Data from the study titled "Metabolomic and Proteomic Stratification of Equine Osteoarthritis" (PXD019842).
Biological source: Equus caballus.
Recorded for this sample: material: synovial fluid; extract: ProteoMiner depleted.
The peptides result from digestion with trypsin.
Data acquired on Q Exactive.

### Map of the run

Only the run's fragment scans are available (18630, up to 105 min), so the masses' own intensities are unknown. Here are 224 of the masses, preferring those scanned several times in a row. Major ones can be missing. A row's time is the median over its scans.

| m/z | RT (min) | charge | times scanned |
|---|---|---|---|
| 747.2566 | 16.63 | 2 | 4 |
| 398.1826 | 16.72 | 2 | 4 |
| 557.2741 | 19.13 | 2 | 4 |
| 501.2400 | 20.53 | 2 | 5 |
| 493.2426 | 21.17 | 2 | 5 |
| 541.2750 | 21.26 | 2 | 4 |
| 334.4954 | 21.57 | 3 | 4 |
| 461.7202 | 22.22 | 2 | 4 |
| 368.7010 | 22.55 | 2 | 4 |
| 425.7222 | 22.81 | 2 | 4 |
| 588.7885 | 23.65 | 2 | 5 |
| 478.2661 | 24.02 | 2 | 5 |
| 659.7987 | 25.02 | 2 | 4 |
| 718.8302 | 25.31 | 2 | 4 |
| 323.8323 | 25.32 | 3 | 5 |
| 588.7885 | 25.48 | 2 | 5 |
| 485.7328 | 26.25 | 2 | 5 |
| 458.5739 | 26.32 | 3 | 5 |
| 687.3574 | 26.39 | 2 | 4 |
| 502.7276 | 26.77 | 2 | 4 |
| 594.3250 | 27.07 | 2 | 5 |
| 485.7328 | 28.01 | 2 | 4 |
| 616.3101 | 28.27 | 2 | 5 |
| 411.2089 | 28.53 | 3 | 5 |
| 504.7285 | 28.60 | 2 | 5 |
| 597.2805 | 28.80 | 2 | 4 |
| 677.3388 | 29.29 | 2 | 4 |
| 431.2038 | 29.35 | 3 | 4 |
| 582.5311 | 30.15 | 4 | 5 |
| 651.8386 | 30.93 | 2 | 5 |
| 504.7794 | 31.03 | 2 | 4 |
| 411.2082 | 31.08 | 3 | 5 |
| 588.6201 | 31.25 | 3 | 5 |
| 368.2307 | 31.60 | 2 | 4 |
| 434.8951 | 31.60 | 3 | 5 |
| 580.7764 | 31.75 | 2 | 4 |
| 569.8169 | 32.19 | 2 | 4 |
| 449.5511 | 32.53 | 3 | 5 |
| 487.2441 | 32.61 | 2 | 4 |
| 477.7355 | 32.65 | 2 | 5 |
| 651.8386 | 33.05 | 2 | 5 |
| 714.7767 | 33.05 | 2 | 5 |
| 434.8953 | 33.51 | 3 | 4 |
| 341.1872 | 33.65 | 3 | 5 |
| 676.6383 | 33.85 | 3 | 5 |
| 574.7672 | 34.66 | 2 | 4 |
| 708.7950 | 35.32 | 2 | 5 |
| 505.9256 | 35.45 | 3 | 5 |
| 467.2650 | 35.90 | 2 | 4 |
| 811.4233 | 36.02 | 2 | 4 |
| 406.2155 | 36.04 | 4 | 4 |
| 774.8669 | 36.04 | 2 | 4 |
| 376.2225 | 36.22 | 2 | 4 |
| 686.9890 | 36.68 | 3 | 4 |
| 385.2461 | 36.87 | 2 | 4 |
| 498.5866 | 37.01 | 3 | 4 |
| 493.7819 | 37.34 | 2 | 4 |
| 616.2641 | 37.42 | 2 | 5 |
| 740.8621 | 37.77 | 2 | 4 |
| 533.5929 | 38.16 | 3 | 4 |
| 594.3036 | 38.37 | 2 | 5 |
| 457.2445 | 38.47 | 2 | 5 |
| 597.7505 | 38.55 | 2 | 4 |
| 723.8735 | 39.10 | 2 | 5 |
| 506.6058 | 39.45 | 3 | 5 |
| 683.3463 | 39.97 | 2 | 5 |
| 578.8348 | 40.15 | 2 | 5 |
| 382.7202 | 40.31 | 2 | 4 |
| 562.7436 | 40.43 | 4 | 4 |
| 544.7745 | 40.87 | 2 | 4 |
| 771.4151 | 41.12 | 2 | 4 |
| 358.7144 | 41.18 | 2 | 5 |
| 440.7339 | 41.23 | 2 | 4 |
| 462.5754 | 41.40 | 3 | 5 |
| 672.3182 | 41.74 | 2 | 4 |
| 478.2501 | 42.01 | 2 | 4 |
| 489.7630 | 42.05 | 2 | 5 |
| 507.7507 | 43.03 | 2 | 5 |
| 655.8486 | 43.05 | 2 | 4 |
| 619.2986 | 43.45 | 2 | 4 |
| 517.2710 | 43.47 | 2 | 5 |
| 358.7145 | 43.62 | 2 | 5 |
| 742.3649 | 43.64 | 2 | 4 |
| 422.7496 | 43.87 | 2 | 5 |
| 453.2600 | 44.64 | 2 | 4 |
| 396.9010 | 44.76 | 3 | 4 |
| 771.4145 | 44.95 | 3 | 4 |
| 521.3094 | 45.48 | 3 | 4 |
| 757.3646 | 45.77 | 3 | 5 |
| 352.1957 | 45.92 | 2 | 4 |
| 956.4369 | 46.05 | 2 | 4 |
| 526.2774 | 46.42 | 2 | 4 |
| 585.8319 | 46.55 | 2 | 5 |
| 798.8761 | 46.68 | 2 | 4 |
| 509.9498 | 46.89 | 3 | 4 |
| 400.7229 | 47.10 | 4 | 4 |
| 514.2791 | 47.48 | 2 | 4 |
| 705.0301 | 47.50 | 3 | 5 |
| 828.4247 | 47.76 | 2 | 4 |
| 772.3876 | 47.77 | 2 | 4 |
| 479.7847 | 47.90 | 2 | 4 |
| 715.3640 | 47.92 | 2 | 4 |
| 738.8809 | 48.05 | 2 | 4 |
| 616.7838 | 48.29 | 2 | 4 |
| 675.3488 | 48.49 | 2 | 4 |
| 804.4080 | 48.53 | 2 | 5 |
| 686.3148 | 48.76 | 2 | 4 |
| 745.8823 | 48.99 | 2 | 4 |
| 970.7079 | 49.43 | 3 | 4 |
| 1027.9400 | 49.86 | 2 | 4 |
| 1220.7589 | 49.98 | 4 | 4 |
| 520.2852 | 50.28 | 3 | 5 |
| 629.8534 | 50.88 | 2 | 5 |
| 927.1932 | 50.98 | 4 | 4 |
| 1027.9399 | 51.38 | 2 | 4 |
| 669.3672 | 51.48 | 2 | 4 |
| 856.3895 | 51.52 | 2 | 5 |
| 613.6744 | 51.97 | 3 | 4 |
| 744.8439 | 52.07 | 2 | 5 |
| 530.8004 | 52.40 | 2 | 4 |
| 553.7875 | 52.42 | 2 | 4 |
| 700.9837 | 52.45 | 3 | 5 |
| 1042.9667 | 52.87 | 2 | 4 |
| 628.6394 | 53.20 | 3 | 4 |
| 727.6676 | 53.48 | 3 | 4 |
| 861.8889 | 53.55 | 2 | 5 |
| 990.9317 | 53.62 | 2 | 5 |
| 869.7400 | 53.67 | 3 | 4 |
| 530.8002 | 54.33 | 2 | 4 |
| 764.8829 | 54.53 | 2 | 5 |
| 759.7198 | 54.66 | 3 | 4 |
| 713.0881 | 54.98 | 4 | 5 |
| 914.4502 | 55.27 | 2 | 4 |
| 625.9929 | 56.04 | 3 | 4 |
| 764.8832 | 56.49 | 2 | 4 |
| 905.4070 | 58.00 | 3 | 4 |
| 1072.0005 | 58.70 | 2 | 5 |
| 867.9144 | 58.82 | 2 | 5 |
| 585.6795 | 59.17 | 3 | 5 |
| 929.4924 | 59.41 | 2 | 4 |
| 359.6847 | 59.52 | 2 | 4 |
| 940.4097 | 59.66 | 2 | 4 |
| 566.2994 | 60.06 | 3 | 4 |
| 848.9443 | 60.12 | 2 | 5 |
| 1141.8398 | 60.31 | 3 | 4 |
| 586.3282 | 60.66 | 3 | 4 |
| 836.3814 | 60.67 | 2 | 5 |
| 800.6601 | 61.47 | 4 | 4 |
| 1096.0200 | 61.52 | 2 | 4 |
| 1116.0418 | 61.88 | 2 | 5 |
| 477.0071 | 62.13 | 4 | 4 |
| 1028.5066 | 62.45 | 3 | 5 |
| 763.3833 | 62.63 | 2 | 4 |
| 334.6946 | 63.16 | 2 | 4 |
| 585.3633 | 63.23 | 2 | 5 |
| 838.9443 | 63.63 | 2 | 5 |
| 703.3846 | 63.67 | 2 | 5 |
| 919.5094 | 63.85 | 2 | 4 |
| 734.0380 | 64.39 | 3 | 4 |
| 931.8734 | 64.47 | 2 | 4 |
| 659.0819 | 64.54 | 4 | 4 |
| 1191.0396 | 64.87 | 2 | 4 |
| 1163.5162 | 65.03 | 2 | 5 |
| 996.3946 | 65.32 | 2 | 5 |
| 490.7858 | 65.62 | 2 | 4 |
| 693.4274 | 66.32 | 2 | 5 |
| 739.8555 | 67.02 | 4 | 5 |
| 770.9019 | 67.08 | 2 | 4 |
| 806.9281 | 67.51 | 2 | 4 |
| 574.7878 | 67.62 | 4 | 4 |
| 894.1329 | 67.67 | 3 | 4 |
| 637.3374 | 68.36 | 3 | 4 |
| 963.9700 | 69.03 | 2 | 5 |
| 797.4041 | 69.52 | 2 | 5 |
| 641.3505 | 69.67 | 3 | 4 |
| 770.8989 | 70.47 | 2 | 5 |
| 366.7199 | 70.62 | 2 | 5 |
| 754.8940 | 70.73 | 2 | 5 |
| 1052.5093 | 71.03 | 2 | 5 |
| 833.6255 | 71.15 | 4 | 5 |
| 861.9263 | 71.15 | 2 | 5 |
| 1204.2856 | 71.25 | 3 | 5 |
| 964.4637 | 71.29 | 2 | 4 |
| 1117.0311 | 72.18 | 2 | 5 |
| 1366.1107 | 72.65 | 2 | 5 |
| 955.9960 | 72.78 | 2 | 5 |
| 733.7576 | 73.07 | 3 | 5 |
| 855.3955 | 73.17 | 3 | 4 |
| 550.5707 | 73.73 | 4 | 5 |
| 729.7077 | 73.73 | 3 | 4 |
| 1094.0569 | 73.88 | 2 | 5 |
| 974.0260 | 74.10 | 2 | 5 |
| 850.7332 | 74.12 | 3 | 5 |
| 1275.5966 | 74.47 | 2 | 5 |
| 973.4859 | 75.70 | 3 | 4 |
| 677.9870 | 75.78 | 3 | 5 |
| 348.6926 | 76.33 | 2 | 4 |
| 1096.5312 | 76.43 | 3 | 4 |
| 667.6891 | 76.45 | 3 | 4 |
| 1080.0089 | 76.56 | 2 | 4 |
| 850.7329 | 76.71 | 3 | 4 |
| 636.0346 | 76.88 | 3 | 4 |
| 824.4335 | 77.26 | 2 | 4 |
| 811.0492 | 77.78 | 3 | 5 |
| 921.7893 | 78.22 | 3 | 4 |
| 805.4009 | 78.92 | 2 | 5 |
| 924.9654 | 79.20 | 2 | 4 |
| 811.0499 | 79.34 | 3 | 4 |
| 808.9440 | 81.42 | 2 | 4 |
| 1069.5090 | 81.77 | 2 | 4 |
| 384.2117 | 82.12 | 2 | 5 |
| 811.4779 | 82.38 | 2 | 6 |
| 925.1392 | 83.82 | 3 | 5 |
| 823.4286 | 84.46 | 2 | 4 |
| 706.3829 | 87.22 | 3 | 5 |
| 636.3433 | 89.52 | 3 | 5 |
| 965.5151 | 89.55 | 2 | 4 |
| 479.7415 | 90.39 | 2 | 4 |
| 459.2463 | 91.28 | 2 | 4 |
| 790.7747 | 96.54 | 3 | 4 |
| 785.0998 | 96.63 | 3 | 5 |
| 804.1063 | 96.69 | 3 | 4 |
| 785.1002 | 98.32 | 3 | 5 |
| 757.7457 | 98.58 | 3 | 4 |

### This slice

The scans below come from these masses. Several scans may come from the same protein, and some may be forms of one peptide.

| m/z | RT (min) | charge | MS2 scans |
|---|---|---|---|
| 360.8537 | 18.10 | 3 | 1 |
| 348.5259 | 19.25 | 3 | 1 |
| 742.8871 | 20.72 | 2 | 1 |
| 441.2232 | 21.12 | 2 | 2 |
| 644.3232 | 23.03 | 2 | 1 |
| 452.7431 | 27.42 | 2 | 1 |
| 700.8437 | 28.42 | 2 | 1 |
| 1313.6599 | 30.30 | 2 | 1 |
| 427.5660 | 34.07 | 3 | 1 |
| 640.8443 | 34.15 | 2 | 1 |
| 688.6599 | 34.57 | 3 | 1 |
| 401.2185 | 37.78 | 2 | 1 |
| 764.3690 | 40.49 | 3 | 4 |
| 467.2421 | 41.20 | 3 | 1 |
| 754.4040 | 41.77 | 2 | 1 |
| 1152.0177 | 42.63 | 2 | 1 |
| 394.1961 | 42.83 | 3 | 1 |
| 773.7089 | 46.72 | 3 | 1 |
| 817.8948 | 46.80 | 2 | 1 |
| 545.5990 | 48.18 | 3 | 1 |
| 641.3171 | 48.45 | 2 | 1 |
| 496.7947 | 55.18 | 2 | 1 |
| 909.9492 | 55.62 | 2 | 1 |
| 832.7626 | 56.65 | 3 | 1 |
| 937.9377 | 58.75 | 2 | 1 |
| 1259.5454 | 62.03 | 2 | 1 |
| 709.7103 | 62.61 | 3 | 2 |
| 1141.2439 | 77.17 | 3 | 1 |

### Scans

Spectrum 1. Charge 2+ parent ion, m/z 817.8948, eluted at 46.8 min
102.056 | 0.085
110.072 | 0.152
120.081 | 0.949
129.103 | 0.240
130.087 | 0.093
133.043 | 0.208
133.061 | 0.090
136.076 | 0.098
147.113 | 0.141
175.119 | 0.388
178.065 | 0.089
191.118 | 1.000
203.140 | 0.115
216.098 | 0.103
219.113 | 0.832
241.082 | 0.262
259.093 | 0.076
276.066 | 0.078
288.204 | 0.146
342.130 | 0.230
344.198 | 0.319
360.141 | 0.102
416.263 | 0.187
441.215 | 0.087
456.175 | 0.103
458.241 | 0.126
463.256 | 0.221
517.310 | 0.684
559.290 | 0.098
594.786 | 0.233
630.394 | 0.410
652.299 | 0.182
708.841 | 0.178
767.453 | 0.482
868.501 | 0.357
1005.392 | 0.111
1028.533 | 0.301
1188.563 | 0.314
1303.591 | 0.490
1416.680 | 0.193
Fragment annotation:
175.119  y1 +R
288.204  y2 +L
416.263  y3 +Q
517.310  y4 +T
630.394  y5 +I
767.453  y6 +H
868.501  y7 +T
1028.533  y8 +C[+57.0215]
1188.563  y9 +C[+57.0215]
594.786  y9^2
1303.591  y10 +D
652.299  y10^2
1416.680  y11 +L
708.841  y11^2
219.113  b2 +AF
1005.392  b8
191.118  a2
276.066  internal DC[+57.0215]
110.072  H immonium
120.081  F immonium
133.043  C(cam) immonium
Candidate sequences: {"AFLDC[+57.0215]C[+57.0215]THITQLR": 0.99}
Protein: Complement C3 (C3, A0A9L0RG95)

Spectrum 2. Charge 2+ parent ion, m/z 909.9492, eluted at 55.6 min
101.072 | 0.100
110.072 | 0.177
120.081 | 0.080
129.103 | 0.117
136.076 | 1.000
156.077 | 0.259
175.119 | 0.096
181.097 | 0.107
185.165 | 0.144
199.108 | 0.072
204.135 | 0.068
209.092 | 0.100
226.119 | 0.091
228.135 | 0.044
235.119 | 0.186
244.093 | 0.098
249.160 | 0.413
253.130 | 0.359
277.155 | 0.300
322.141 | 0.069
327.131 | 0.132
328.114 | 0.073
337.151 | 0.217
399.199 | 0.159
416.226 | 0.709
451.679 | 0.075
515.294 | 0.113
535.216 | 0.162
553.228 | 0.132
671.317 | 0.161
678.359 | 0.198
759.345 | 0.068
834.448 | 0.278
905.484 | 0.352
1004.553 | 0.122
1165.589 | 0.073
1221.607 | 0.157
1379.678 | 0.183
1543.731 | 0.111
Fragment annotation:
175.119  y1 +R
416.226  y4 +PGS
515.294  y5 +V
678.359  y6 +Y
834.448  y8 +GV
905.484  y9 +A
1004.553  y10 +V
1221.607  y12 +GC[+57.0215]
1379.678  y14 +GT
277.155  b2 +YL
399.199  y4-NH3
249.160  a2
228.135  internal VAG
322.141  internal YGT
136.076  Y immonium
Candidate sequences: {"YLYGTGC[+57.0215]VAGVYVPGSR": 0.99}
Protein: Plectin (PLEC, A0A9L0RSR0)

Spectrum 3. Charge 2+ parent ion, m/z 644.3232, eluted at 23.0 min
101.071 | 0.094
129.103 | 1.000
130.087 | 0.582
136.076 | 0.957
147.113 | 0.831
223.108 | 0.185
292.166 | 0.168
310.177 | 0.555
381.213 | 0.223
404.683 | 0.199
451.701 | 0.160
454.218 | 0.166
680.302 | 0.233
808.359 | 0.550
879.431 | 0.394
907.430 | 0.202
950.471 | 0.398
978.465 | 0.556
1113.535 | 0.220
Fragment annotation:
147.113  y1 +K
310.177  y2 +Y
381.213  y3 +A
680.302  b6
808.359  b7 +Q
404.683  b7^2
907.430  b8 +V
454.218  b8^2
978.465  b9 +A
129.103  y1-H2O
130.087  y1-NH3
292.166  y2-H2O
223.108  a2
879.431  a8
950.471  a9
101.071  Q immonium
136.076  Y immonium
Candidate sequences: {"SYRSGEQVAYK": 0.99}
Protein: Complement factor H (CFH, F7E3H8)

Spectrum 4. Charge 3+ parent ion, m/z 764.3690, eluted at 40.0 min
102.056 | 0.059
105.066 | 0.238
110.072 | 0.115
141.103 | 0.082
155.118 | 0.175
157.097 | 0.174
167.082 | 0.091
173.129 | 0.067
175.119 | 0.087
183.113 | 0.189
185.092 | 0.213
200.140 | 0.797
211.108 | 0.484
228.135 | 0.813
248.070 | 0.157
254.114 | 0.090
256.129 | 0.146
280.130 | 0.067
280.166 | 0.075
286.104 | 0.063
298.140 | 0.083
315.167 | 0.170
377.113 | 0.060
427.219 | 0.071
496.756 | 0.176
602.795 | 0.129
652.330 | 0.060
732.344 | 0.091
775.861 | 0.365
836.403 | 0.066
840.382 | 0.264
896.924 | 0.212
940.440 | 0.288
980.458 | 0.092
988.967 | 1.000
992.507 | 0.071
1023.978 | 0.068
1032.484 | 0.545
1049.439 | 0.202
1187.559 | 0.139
Fragment annotation:
175.119  y1 +R
836.403  y7
992.507  y8 +R
496.756  y8^2
602.795  y10^2 +PD
652.330  y11^2 +V
732.344  y12^2 +C[+57.0215]
775.861  y13^2 +S
840.382  y14^2 +E
896.924  y15^2 +L
940.440  y16^2 +S
988.967  y17^2 +P
1032.484  y18^2 +S
228.135  b2 +NL
315.167  b3 +S
1187.559  y10-NH3
980.458  y17-NH3^2
1023.978  y18-NH3^2
211.108  b2-NH3
298.140  b3-NH3
200.140  a2
157.097  internal SP-CO
167.082  internal SP-H2O
185.092  internal SP
248.070  internal SC[+57.0215]
377.113  internal ESC[+57.0215]
427.219  internal PSLE
102.056  E immonium
Candidate sequences: {"NLSPSLESC[+57.0215]VPDRGQQYQGR": 0.99}
Protein: Prothrombin (F2, F7BFJ1)

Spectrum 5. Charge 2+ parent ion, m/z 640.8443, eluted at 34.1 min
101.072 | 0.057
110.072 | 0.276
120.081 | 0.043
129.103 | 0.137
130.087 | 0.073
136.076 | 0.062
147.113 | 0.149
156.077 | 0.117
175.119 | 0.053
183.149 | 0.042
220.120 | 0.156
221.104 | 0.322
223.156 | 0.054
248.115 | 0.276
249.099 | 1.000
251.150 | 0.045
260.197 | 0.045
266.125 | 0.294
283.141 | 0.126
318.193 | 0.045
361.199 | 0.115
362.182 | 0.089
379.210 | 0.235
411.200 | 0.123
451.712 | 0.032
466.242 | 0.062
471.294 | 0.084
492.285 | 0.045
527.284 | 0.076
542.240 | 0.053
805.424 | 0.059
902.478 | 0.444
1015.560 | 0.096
Fragment annotation:
147.113  y1 +K
260.197  y2 +L
492.285  y4 +MT
805.424  y7 +GQQ
902.478  y8 +P
1015.560  y9 +L
266.125  b2 +QH
379.210  b3 +L
129.103  y1-H2O
130.087  y1-NH3
248.115  b2-H2O
249.099  b2-NH3
361.199  b3-H2O
362.182  b3-NH3
101.072  a1
223.156  internal HL-CO
251.150  internal HL
283.141  internal PGQ
411.200  internal PGQQ
542.240  internal PGQQM
110.072  H immonium
Candidate sequences: {"QHLPGQQMTLK": 0.99}
Protein: Complement C3 (C3, A0A9L0RG95)

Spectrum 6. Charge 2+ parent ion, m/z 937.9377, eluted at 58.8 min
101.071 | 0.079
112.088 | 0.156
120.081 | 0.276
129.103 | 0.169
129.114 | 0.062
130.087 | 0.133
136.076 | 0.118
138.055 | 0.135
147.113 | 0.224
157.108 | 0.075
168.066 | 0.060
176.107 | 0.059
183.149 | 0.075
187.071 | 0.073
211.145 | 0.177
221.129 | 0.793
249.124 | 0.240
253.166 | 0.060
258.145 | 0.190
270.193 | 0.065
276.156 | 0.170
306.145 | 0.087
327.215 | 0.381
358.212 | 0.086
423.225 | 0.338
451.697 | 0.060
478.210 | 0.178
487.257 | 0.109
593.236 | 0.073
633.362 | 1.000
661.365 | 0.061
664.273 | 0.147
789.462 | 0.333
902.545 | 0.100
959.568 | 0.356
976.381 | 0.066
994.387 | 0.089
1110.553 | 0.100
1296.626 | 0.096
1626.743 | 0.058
Fragment annotation:
147.113  y1 +K
276.156  y2 +E
423.225  y3 +F
633.362  y5 +PL
789.462  y6 +R
902.545  y7 +L
959.568  y8 +G
1110.553  y9 +C[+47.9847]
1296.626  y11 +AD
1626.743  y15
249.124  b2 +TF
306.145  b3 +G
129.103  y1-H2O
130.087  y1-NH3
258.145  y2-H2O
221.129  a2
183.149  internal PL-CO
187.071  internal GE
211.145  internal PL
270.193  internal LR
327.215  internal GLR
358.212  internal PLF
478.210  internal C[+47.9847]GLR
487.257  internal PLFE
112.088  R-NH3 immonium
120.081  F immonium
129.114  R immonium
Candidate sequences: {"TFGSGEADC[+47.9847]GLRPLFEK": 0.90}
Protein: Prothrombin (F2, F7BFJ1)

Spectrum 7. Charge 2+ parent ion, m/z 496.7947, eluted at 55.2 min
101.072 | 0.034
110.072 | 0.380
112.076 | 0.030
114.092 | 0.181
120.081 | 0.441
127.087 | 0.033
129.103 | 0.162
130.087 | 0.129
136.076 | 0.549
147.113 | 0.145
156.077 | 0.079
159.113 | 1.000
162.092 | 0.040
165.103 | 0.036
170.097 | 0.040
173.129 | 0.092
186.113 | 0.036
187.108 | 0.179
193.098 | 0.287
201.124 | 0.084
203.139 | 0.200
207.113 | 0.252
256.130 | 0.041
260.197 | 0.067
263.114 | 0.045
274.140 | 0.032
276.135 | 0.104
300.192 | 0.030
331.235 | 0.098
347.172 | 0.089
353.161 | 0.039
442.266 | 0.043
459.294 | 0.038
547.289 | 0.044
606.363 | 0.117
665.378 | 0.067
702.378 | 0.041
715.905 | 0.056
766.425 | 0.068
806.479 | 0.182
Fragment annotation:
147.113  y1 +K
260.197  y2 +L
331.235  y3 +A
459.294  y4 +Q
606.363  y5 +F
806.479  y7 +SL
187.108  b2 +SV
274.140  b3 +S
129.103  y1-H2O
130.087  y1-NH3
442.266  y4-NH3
256.130  b3-H2O
159.113  a2
173.129  internal SL-CO
201.124  internal SL
276.135  internal FQ
300.192  internal VSL
347.172  internal FQA
101.072  Q immonium
120.081  F immonium
Candidate sequences: {"SVSLFQALK": 0.99}
Protein: Plectin (PLEC, A0A9L0RSR0)

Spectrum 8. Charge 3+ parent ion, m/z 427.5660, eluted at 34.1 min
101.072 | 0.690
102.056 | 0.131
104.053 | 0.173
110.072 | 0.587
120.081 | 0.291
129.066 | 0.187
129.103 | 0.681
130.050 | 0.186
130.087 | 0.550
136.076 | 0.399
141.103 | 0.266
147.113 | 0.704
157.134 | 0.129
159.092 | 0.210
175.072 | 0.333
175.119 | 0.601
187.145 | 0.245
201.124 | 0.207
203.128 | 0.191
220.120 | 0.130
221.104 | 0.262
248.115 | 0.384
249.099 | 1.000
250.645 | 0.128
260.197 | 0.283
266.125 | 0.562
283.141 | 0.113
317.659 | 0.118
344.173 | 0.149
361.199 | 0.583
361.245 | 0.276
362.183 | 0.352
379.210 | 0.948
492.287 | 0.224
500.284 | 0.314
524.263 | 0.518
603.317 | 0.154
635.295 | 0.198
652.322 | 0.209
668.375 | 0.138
The same neutral mass as scan 5, at another charge and at about the same time. Recurring here: scan 5's b2, b3, y1, y2 and y4.
Fragment annotation:
147.113  y1 +K
260.197  y2 +L
361.245  y3 +T
492.287  y4 +M
266.125  b2 +QH
379.210  b3 +L
129.103  y1-H2O
130.087  y1-NH3
603.317  y5-NH3
248.115  b2-H2O
249.099  b2-NH3
361.199  b3-H2O
362.183  b3-NH3
101.072  a1
283.141  internal PGQ
104.053  M immonium
110.072  H immonium
Candidate sequences: {"QHLPGQQMTLK": 0.99}
Protein: Complement C3 (C3, A0A9L0RG95)

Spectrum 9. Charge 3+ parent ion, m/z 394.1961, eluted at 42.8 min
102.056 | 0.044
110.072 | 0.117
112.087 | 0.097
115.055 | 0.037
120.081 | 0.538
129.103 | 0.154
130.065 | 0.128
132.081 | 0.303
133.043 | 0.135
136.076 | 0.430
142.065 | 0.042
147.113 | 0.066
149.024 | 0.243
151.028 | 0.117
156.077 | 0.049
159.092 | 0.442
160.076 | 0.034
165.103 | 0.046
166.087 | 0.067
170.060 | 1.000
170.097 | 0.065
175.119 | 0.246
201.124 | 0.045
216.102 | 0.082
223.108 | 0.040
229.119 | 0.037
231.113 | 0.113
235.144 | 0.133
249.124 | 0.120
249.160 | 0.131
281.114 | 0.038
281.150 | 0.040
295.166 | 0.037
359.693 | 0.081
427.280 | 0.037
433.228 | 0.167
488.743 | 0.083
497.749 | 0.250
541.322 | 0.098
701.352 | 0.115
Fragment annotation: none
Candidate sequences: no reliable match

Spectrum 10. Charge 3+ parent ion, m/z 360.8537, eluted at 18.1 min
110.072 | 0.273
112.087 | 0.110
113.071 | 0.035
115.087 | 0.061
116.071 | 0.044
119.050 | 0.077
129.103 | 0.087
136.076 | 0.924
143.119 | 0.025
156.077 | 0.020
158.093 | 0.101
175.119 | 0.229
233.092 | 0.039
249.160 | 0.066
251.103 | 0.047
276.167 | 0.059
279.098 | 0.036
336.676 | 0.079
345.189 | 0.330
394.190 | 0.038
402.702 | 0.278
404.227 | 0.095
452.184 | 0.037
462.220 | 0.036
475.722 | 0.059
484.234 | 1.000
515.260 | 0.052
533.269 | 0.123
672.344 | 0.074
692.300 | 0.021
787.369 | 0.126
Fragment annotation:
175.119  y1 +R
276.167  y2 +T
404.227  y3 +Q
533.269  y4 +E
345.189  y5^2 +R
402.702  y6^2 +D
484.234  y7^2 +Y
158.093  y1-NH3
515.260  y4-H2O
672.344  y5-NH3
336.676  y5-NH3^2
475.722  y7-NH3^2
787.369  b6-H2O
394.190  b6-H2O^2
249.160  a2
251.103  internal YD-CO
279.098  internal YD
112.087  R-NH3 immonium
136.076  Y immonium
Candidate sequences: {"IYDREQTR": 0.99}
Protein: Ras GTPase-activating-like protein IQGAP1 (IQGAP1, A0A3Q2HXB2)

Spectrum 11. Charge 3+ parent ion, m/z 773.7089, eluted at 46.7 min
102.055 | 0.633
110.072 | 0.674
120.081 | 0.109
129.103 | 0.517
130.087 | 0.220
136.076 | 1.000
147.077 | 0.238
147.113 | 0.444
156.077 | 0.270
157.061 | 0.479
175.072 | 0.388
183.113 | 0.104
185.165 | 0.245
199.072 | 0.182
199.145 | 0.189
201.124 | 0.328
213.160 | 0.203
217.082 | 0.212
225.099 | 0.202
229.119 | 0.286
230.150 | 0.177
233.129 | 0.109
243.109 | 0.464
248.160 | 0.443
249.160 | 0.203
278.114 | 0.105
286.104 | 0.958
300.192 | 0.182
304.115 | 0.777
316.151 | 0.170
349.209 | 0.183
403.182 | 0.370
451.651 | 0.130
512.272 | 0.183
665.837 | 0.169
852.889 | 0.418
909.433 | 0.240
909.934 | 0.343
Fragment annotation:
147.113  y1 +K
248.160  y2 +T
349.209  y3 +T
512.272  y4 +Y
665.837  y10^2
852.889  y14^2
909.433  y15^2 +L
175.072  b2 +SS
304.115  b3 +E
403.182  b4 +V
129.103  y1-H2O
130.087  y1-NH3
230.150  y2-H2O
157.061  b2-H2O
286.104  b3-H2O
147.077  a2
183.113  internal LS-H2O
185.165  internal VL-CO
199.072  internal SE-H2O
199.145  internal VV
201.124  internal LS
213.160  internal VL
217.082  internal SE
229.119  internal EV
300.192  internal VLS
316.151  internal SEV
102.055  E immonium
136.076  Y immonium
909.934  y15^2 iso1
Candidate sequences: {"SSEVVLSGDDEEYQRIYTTK": 0.99}
Protein: AHNAK nucleoprotein (AHNAK, A0A3Q2HJF2)

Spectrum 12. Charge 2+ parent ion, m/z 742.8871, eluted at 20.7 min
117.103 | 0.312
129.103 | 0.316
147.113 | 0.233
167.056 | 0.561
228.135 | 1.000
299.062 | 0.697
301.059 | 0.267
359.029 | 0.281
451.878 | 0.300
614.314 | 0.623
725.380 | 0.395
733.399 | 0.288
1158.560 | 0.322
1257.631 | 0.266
Fragment annotation:
147.113  y1 +K
1158.560  y10
1257.631  y11 +V
228.135  b2 +VQ
733.399  b6
129.103  y1-H2O
Candidate sequences: {"VQVYSRHPAENGK": 0.90}
Protein: Beta-2-microglobulin (B2M, P30441)

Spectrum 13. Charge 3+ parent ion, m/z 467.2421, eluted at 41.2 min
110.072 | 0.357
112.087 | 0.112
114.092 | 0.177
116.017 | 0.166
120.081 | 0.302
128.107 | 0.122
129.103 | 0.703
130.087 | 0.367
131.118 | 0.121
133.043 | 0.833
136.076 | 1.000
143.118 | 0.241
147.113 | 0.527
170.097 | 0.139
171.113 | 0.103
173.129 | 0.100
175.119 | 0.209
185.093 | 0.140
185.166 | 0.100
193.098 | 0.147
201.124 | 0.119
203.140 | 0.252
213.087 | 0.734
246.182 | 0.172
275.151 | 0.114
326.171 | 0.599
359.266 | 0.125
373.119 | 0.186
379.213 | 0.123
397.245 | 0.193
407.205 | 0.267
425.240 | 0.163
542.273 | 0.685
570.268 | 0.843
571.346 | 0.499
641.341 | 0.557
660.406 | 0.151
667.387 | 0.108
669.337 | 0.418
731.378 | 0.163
Fragment annotation:
147.113  y1 +K
246.182  y2 +V
359.266  y3 +L
571.346  y5 +PD
731.378  y6 +C[+57.0215]
407.205  b3 +RYS
570.268  b4 +Y
669.337  b5 +V
129.103  y1-H2O
130.087  y1-NH3
379.213  a3
542.273  a4
641.341  a5
185.093  internal PD-CO
213.087  internal PD
326.171  internal PDL
373.119  internal C[+57.0215]PD
425.240  internal PDLV
112.087  R-NH3 immonium
133.043  C(cam) immonium
136.076  Y immonium
Candidate sequences: {"RYSYVC[+57.0215]PDLVK": 0.99}
Protein: Actin-related protein 3B-like protein (K9K2D8)

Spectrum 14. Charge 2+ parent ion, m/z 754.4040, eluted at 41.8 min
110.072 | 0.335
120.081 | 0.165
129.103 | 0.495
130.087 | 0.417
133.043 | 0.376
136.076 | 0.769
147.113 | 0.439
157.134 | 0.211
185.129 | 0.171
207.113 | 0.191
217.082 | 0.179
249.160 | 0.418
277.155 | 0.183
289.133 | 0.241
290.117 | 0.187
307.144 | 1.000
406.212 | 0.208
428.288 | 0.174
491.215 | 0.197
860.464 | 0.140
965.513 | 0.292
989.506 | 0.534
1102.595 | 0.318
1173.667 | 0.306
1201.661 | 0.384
Fragment annotation:
147.113  y1 +K
307.144  y2 +C[+57.0215]
406.212  y3 +V
277.155  b2 +YL
860.464  b7
989.506  b8 +E
1102.595  b9 +I
1201.661  b10 +V
129.103  y1-H2O
130.087  y1-NH3
289.133  y2-H2O
290.117  y2-NH3
249.160  a2
1173.667  a10
133.043  C(cam) immonium
136.076  Y immonium
Candidate sequences: {"YLIQRGEEIVC[+57.0215]K": 0.99}
Protein: Complement factor H (CFH, F7E3H8)

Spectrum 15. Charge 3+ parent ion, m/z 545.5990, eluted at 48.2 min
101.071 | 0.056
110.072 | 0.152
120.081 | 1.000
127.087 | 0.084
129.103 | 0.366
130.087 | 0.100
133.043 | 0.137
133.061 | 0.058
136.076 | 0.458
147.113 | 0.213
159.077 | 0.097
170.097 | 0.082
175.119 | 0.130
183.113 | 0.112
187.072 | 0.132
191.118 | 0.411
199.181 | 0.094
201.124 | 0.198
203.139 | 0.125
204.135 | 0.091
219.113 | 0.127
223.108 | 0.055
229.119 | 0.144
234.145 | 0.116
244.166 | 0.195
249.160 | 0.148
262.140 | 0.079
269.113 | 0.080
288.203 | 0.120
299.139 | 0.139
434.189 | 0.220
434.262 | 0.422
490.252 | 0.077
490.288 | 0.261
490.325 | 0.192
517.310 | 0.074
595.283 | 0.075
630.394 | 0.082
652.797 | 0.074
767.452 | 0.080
Same neutral mass as scan 1, at another charge. The peaks in common include that scan's b2, y1, y2, y4, y5 and y6.
Fragment annotation:
175.119  y1 +R
288.203  y2 +L
517.310  y4 +TQ
630.394  y5 +I
767.452  y6 +H
219.113  b2 +AF
191.118  a2
101.071  Q immonium
110.072  H immonium
120.081  F immonium
133.043  C(cam) immonium
Candidate sequences: {"AFLDC[+57.0215]C[+57.0215]THITQLR": 0.99}
Protein: Complement C3 (C3, A0A9L0RG95)

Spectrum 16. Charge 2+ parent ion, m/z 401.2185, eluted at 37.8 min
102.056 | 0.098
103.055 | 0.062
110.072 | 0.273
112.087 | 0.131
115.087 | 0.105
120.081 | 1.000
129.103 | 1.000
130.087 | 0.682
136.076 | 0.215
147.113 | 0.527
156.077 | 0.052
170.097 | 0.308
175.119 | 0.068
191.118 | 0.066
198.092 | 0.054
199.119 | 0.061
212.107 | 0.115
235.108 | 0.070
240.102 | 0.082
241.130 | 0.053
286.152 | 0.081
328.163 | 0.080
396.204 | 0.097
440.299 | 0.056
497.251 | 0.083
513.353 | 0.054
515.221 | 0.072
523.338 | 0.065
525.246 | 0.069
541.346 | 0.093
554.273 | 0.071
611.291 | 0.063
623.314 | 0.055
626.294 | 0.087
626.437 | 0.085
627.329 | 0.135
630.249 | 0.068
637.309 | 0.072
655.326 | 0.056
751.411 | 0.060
Fragment annotation: none
Candidate sequences: unassigned

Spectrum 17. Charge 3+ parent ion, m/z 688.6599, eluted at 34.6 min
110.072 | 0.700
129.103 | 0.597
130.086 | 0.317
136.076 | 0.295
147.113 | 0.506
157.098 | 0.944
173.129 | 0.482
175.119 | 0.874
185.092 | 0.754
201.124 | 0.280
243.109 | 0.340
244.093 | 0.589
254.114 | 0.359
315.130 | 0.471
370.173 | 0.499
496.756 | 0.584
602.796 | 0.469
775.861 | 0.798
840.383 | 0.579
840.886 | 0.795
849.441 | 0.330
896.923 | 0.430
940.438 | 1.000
Against scan 4, the neutral mass is about 227.13 Da lighter. The peaks in common include scan 4's y1, y8^2, y10^2, y13^2, y14^2, y15^2 and y16^2.
Fragment annotation:
175.119  y1 +R
496.756  y8^2
602.796  y10^2 +PD
775.861  y13^2 +SC[+57.0215]V
840.383  y14^2 +E
896.923  y15^2 +L
940.438  y16^2 +S
185.092  b2 +SP
254.114  b3-H2O
157.098  a2
173.129  internal SL-CO
201.124  internal SL
136.076  Y immonium
840.886  y14^2 iso1
Candidate sequences: {"SPSLESC[+57.0215]VPDRGQQYQGR": 0.90}
Protein: Prothrombin (F2, F7BFJ1)

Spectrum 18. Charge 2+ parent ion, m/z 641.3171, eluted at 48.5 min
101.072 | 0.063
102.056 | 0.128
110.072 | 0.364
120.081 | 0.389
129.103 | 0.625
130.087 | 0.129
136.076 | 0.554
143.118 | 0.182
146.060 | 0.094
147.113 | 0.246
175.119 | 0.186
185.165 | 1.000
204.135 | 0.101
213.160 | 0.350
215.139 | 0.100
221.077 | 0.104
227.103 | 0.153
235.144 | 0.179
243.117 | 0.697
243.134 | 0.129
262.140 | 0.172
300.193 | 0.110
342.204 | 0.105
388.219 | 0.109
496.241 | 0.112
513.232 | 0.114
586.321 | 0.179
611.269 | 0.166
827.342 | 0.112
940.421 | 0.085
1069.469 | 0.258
Fragment annotation:
147.113  y1 +K
262.140  y2 +D
496.241  y4 +SF
611.269  y5 +D
827.342  y7 +TD
940.421  y8 +L
1069.469  y9 +E
213.160  b2 +VI
342.204  b3 +E
129.103  y1-H2O
130.087  y1-NH3
185.165  a2
215.139  internal LT
243.134  internal IE
102.056  E immonium
120.081  F immonium
Candidate sequences: {"VIELTDDSFDK": 0.99}
Protein: Protein disulfide-isomerase A6 (PDIA6, A0A9L0RAL3)

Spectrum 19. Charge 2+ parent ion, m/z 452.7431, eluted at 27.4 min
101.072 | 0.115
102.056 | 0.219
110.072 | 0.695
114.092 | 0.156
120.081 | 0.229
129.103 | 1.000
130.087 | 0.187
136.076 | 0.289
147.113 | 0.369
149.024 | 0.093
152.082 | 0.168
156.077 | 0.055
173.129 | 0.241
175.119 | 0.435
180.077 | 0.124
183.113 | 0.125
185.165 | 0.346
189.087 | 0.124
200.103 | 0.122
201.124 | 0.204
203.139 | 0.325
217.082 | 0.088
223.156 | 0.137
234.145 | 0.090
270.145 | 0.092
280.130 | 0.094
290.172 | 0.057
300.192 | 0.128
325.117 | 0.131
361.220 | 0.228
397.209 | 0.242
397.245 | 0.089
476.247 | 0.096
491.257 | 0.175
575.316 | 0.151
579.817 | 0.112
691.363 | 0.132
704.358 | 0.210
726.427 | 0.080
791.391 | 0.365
Fragment annotation:
175.119  y1 +R
361.220  y3 +SV
476.247  y4 +D
575.316  y5 +V
704.358  y6 +E
791.391  y7 +S
201.124  b2 +LS
183.113  b2-H2O
173.129  a2
102.056  E immonium
Candidate sequences: {"LSEVDSVR": 0.99}
Protein: Plectin (PLEC, A0A9L0RSR0)

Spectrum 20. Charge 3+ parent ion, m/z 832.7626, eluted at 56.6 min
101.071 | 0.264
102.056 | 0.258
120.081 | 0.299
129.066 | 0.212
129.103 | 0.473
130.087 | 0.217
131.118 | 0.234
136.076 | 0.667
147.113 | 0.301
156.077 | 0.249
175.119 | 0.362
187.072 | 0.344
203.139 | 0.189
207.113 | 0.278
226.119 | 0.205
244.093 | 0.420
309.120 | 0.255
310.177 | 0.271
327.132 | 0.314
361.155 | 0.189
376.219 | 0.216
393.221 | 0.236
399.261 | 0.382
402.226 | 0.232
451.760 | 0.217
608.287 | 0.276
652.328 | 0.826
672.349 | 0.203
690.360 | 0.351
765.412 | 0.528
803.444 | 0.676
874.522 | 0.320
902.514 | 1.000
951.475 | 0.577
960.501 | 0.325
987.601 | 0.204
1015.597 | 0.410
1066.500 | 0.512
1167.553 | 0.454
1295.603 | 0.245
Fragment annotation:
175.119  y1 +R
652.328  y6
765.412  y7 +I
951.475  y9 +GE
1066.500  y10 +D
1167.553  y11 +T
1295.603  y13 +GA
690.360  b6
803.444  b7 +L
402.226  b7^2
902.514  b8 +V
451.760  b8^2
1015.597  b9 +L
672.349  b6-H2O
393.221  b7-H2O^2
874.522  a8
987.601  a9
101.071  internal GA-CO
129.066  internal GA
187.072  internal GE
244.093  internal GEG
102.056  E immonium
Candidate sequences: {"RMTISTLVLGEGATDGEISTTSTR": 0.90}
Protein: Protein AMBP (AMBP, A0A5F5PEG5)

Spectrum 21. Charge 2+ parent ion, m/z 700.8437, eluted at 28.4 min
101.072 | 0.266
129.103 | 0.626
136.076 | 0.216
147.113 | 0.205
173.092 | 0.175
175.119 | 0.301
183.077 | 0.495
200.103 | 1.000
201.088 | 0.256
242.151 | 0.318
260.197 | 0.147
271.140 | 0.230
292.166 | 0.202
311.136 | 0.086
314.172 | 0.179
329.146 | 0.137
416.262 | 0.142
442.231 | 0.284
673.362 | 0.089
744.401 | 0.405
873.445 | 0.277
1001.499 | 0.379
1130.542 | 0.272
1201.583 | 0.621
Fragment annotation:
175.119  y1 +R
416.262  y3 +LQ
673.362  y5 +QE
744.401  y6 +A
873.445  y7 +E
1001.499  y8 +Q
1130.542  y9 +E
1201.583  y10 +A
200.103  b2 +AQ
271.140  b3 +A
183.077  b2-NH3
173.092  internal AE-CO
201.088  internal AE
242.151  internal LQ
311.136  internal QAE-H2O
329.146  internal QAE
442.231  internal AQEL
101.072  Q immonium
Candidate sequences: {"AQAEQEAQELQR": 0.99}
Protein: Plectin (PLEC, A0A9L0RSR0)

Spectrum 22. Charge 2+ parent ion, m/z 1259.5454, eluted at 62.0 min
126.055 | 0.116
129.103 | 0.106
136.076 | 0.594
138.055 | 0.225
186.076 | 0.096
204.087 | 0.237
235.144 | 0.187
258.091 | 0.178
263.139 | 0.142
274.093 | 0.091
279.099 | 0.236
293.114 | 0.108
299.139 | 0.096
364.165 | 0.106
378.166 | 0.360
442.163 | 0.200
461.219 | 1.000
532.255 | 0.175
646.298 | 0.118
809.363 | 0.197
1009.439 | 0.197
Fragment annotation:
364.165  y3 +C[+57.0215]GK
461.219  y4 +P
532.255  y5 +A
646.298  y6 +N
809.363  y7 +Y
1009.439  y9 +AE
263.139  b2 +VY
378.166  b3 +D
129.103  y1-H2O
235.144  a2
258.091  internal PC[+57.0215]
279.099  internal YD
293.114  internal YE
442.163  internal YDY
136.076  Y immonium
Candidate sequences: {"VYDYYETDEFAIAEYNAPC[+57.0215]GK": 0.90}
Protein: Alpha-2-macroglobulin (A2M, F6RI47)

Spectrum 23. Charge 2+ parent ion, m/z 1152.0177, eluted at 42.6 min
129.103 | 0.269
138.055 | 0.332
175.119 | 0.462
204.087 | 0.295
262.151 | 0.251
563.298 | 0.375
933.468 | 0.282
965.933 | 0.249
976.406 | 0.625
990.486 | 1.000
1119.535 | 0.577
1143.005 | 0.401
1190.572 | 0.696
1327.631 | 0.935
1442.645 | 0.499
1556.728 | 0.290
Fragment annotation:
175.119  y1 +R
262.151  y2 +S
563.298  y5 +GMI
933.468  y8 +PC[+57.0215]L
990.486  y9 +G
1119.535  y10 +E
1190.572  y11 +A
1327.631  y12 +H
1442.645  y13 +D
965.933  y17^2
976.406  b8
1143.005  prec-H2O^2
Candidate sequences: {"KEDSC[+57.0215]QLDHAEGPC[+57.0215]LGMISR": 0.99}
Protein: Protein AMBP (AMBP, A0A5F5PEG5)

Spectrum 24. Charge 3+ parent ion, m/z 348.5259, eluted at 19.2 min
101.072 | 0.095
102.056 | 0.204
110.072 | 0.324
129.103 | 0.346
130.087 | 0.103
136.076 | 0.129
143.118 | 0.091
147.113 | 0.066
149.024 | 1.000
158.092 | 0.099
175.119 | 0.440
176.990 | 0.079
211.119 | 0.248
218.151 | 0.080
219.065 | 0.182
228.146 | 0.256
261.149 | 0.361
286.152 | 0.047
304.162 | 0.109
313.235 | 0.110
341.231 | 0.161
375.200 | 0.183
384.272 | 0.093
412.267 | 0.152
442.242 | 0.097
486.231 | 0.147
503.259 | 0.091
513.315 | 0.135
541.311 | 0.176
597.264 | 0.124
Fragment annotation:
175.119  y1 +R
304.162  y2 +E
375.200  y3 +A
503.259  y4 +Q
228.146  b2 +AR
341.231  b3 +L
412.267  b4 +A
541.311  b5 +E
158.092  y1-NH3
286.152  y2-H2O
486.231  y4-NH3
211.119  b2-NH3
313.235  a3
384.272  a4
513.315  a5
101.072  Q immonium
102.056  E immonium
Candidate sequences: {"ARLAEQAER": 0.99}
Protein: Tyrosine 3-monooxygenase/tryptophan 5-monooxygenase activation protein gamma (YWHAG, F6ZFH9)

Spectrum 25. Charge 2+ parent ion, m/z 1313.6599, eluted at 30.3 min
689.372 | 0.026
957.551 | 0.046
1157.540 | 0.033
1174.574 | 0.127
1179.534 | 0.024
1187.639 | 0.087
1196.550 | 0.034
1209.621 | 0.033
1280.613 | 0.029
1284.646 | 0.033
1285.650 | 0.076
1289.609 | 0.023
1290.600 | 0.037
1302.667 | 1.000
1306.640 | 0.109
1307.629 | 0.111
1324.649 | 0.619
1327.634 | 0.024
Fragment annotation:
1324.649  y11
1302.667  b10
1306.640  y11-H2O
1307.629  y11-NH3
1284.646  b10-H2O
Candidate sequences: {"[+42.0106]-LWFIPNMARMRMTC[+57.0215]IQVTMGK": 0.60}
Protein: Dimethylaniline monooxygenase [N-oxide-forming] 3 (FMO3, F6QL08), if the peptide is right

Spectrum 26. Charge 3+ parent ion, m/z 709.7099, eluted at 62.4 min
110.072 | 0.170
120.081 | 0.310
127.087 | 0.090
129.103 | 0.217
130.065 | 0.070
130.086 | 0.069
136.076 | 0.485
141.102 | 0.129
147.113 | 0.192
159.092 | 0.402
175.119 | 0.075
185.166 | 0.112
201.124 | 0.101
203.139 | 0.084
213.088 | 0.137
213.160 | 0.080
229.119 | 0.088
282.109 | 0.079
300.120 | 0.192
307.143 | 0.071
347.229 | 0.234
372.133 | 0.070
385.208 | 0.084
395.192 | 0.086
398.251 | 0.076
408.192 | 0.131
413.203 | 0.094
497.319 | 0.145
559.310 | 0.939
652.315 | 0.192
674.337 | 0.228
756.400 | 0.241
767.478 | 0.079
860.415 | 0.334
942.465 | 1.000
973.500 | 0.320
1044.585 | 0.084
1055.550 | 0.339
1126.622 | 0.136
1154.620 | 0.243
Fragment annotation:
147.113  y1 +K
347.229  y3 +SI
559.310  y5 +PD
674.337  y6 +D
860.415  y7 +W
973.500  y8 +I
398.251  b4
497.319  b5 +V
756.400  b8 +GSD
942.465  b10 +AD
1055.550  b11 +L
1154.620  b12 +V
129.103  y1-H2O
130.086  y1-NH3
1126.622  a12
185.166  internal LV-CO
201.124  internal SI
213.088  internal DP
213.160  internal LV
229.119  internal DL
282.109  internal PDS-H2O
300.120  internal PDS
413.203  internal PDSI
159.092  W immonium
Candidate sequences: {"GRIAVGSDADLVIWDPDSIK": 0.99}
Protein: Dihydropyrimidinase-related protein 2 (DPYSL2, A0A9L0SPS8)

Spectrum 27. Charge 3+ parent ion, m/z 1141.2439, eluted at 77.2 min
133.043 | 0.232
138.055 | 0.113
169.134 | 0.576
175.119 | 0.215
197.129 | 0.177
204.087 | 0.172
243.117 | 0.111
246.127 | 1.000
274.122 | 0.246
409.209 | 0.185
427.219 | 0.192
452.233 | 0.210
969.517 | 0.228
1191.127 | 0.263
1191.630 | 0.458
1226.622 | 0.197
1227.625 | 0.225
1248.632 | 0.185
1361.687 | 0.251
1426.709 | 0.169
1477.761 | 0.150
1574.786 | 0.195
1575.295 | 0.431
Fragment annotation:
175.119  y1 +R
969.517  y8
1226.622  y10 +QE
1191.127  y21^2
1248.632  y22^2 +N[+0.9840]
1361.687  y24^2 +PE
274.122  b2 +C[+57.0215]L
452.233  b4-H2O
133.043  a1
246.127  a2
169.134  internal PV-CO
197.129  internal PV
427.219  internal PVTE
1191.630  y21^2 iso1
1227.625  y10 iso1
Candidate sequences: {"C[+57.0215]LPVTEPEN[+0.9840]GRLISSALELDQEYTFGQVVR": 0.90}
Protein: Complement factor H (CFH, F7E3H8)

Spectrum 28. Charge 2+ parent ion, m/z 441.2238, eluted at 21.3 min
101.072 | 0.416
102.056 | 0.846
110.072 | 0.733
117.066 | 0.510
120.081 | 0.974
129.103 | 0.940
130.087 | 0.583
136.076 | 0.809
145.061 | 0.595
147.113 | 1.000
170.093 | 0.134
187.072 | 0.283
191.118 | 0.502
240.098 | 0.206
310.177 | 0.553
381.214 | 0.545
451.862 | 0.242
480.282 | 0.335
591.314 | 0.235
Relative to scan 3, this peptide measures about 406.20 Da lighter. Recurring here: scan 3's y1, y2 and y3.
Fragment annotation:
147.113  y1 +K
310.177  y2 +Y
381.214  y3 +A
480.282  y4 +V
145.061  b2 +SG
129.103  y1-H2O
130.087  y1-NH3
591.314  y5-NH3
117.066  a2
187.072  internal GE
101.072  Q immonium
102.056  E immonium
136.076  Y immonium
Candidate sequences: {"SGEQVAYK": 0.99}
Protein: Complement factor H (CFH, F7E3H8)

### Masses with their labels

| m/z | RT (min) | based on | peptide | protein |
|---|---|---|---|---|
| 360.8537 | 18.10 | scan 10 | IYDREQTR | IQGAP1 |
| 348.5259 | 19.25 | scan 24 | ARLAEQAER | YWHAG |
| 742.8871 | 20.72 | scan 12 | VQVYSRHPAENGK | B2M |
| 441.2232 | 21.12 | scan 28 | SGEQVAYK | CFH |
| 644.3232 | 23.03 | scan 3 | SYRSGEQVAYK | CFH |
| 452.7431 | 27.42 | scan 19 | LSEVDSVR | PLEC |
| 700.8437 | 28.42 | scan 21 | AQAEQEAQELQR | PLEC |
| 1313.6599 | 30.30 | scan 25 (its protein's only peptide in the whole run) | [+42.0106]-LWFIPNMARMRMTC[+57.0215]IQVTMGK (uncertain) | FMO3, if the peptide is right (rests on one peptide) |
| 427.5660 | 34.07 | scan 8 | QHLPGQQMTLK | Complement C3 (A0A9L0RG95) |
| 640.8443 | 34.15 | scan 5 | QHLPGQQMTLK | Complement C3 (A0A9L0RG95) |
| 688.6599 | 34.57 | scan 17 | SPSLESC[+57.0215]VPDRGQQYQGR | Prothrombin (F7BFJ1) |
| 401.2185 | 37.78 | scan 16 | unlabelled | - |
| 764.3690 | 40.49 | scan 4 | NLSPSLESC[+57.0215]VPDRGQQYQGR | Prothrombin (F7BFJ1) |
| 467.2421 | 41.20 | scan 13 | RYSYVC[+57.0215]PDLVK | Actin-related protein 3B-like protein (K9K2D8) |
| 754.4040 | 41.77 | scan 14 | YLIQRGEEIVC[+57.0215]K | CFH |
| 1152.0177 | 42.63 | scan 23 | KEDSC[+57.0215]QLDHAEGPC[+57.0215]LGMISR | AMBP |
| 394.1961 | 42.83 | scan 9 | unlabelled | - |
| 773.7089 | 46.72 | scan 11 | SSEVVLSGDDEEYQRIYTTK | AHNAK |
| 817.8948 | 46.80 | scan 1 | AFLDC[+57.0215]C[+57.0215]THITQLR | Complement C3 (A0A9L0RG95) |
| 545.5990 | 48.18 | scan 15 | AFLDC[+57.0215]C[+57.0215]THITQLR | Complement C3 (A0A9L0RG95) |
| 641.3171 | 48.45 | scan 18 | VIELTDDSFDK | PDIA6 |
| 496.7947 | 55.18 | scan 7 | SVSLFQALK | PLEC |
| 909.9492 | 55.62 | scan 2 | YLYGTGC[+57.0215]VAGVYVPGSR | PLEC |
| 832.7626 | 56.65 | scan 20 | RMTISTLVLGEGATDGEISTTSTR | AMBP |
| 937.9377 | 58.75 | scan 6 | TFGSGEADC[+47.9847]GLRPLFEK | Prothrombin (F7BFJ1) |
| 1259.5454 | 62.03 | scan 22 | VYDYYETDEFAIAEYNAPC[+57.0215]GK | A2M |
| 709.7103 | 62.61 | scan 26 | GRIAVGSDADLVIWDPDSIK | DPYSL2 |
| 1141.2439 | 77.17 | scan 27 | C[+57.0215]LPVTEPEN[+0.9840]GRLISSALELDQEYTFGQVVR | CFH |

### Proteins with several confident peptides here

- Scans 1, 5, 8 and 15: 2 peptides of Complement C3 (C3, A0A9L0RG95). These scans cover residues 646-656 and 796-808 of its 1736 residues.
- Scans 2, 7, 19 and 21: 4 peptides of Plectin (PLEC, A0A9L0RSR0). These scans cover residues 1614-1625, 3343-3351, 3571-3578 and 3915-3931 of its 4777 residues.
- Scans 3, 14, 27 and 28: 4 peptides of Complement factor H (CFH, F7E3H8). These scans cover residues 154-183, 849-860 and 1021-1031 of its 1192 residues.
- Scans 4, 6 and 17: 3 peptides of Prothrombin (F2, F7BFJ1). These scans cover residues 205-224 and 328-344 of its 622 residues.
- Scans 20 and 23: 2 peptides of Protein AMBP (AMBP, A0A5F5PEG5). These scans cover residues 62-85 and 227-246 of its 352 residues.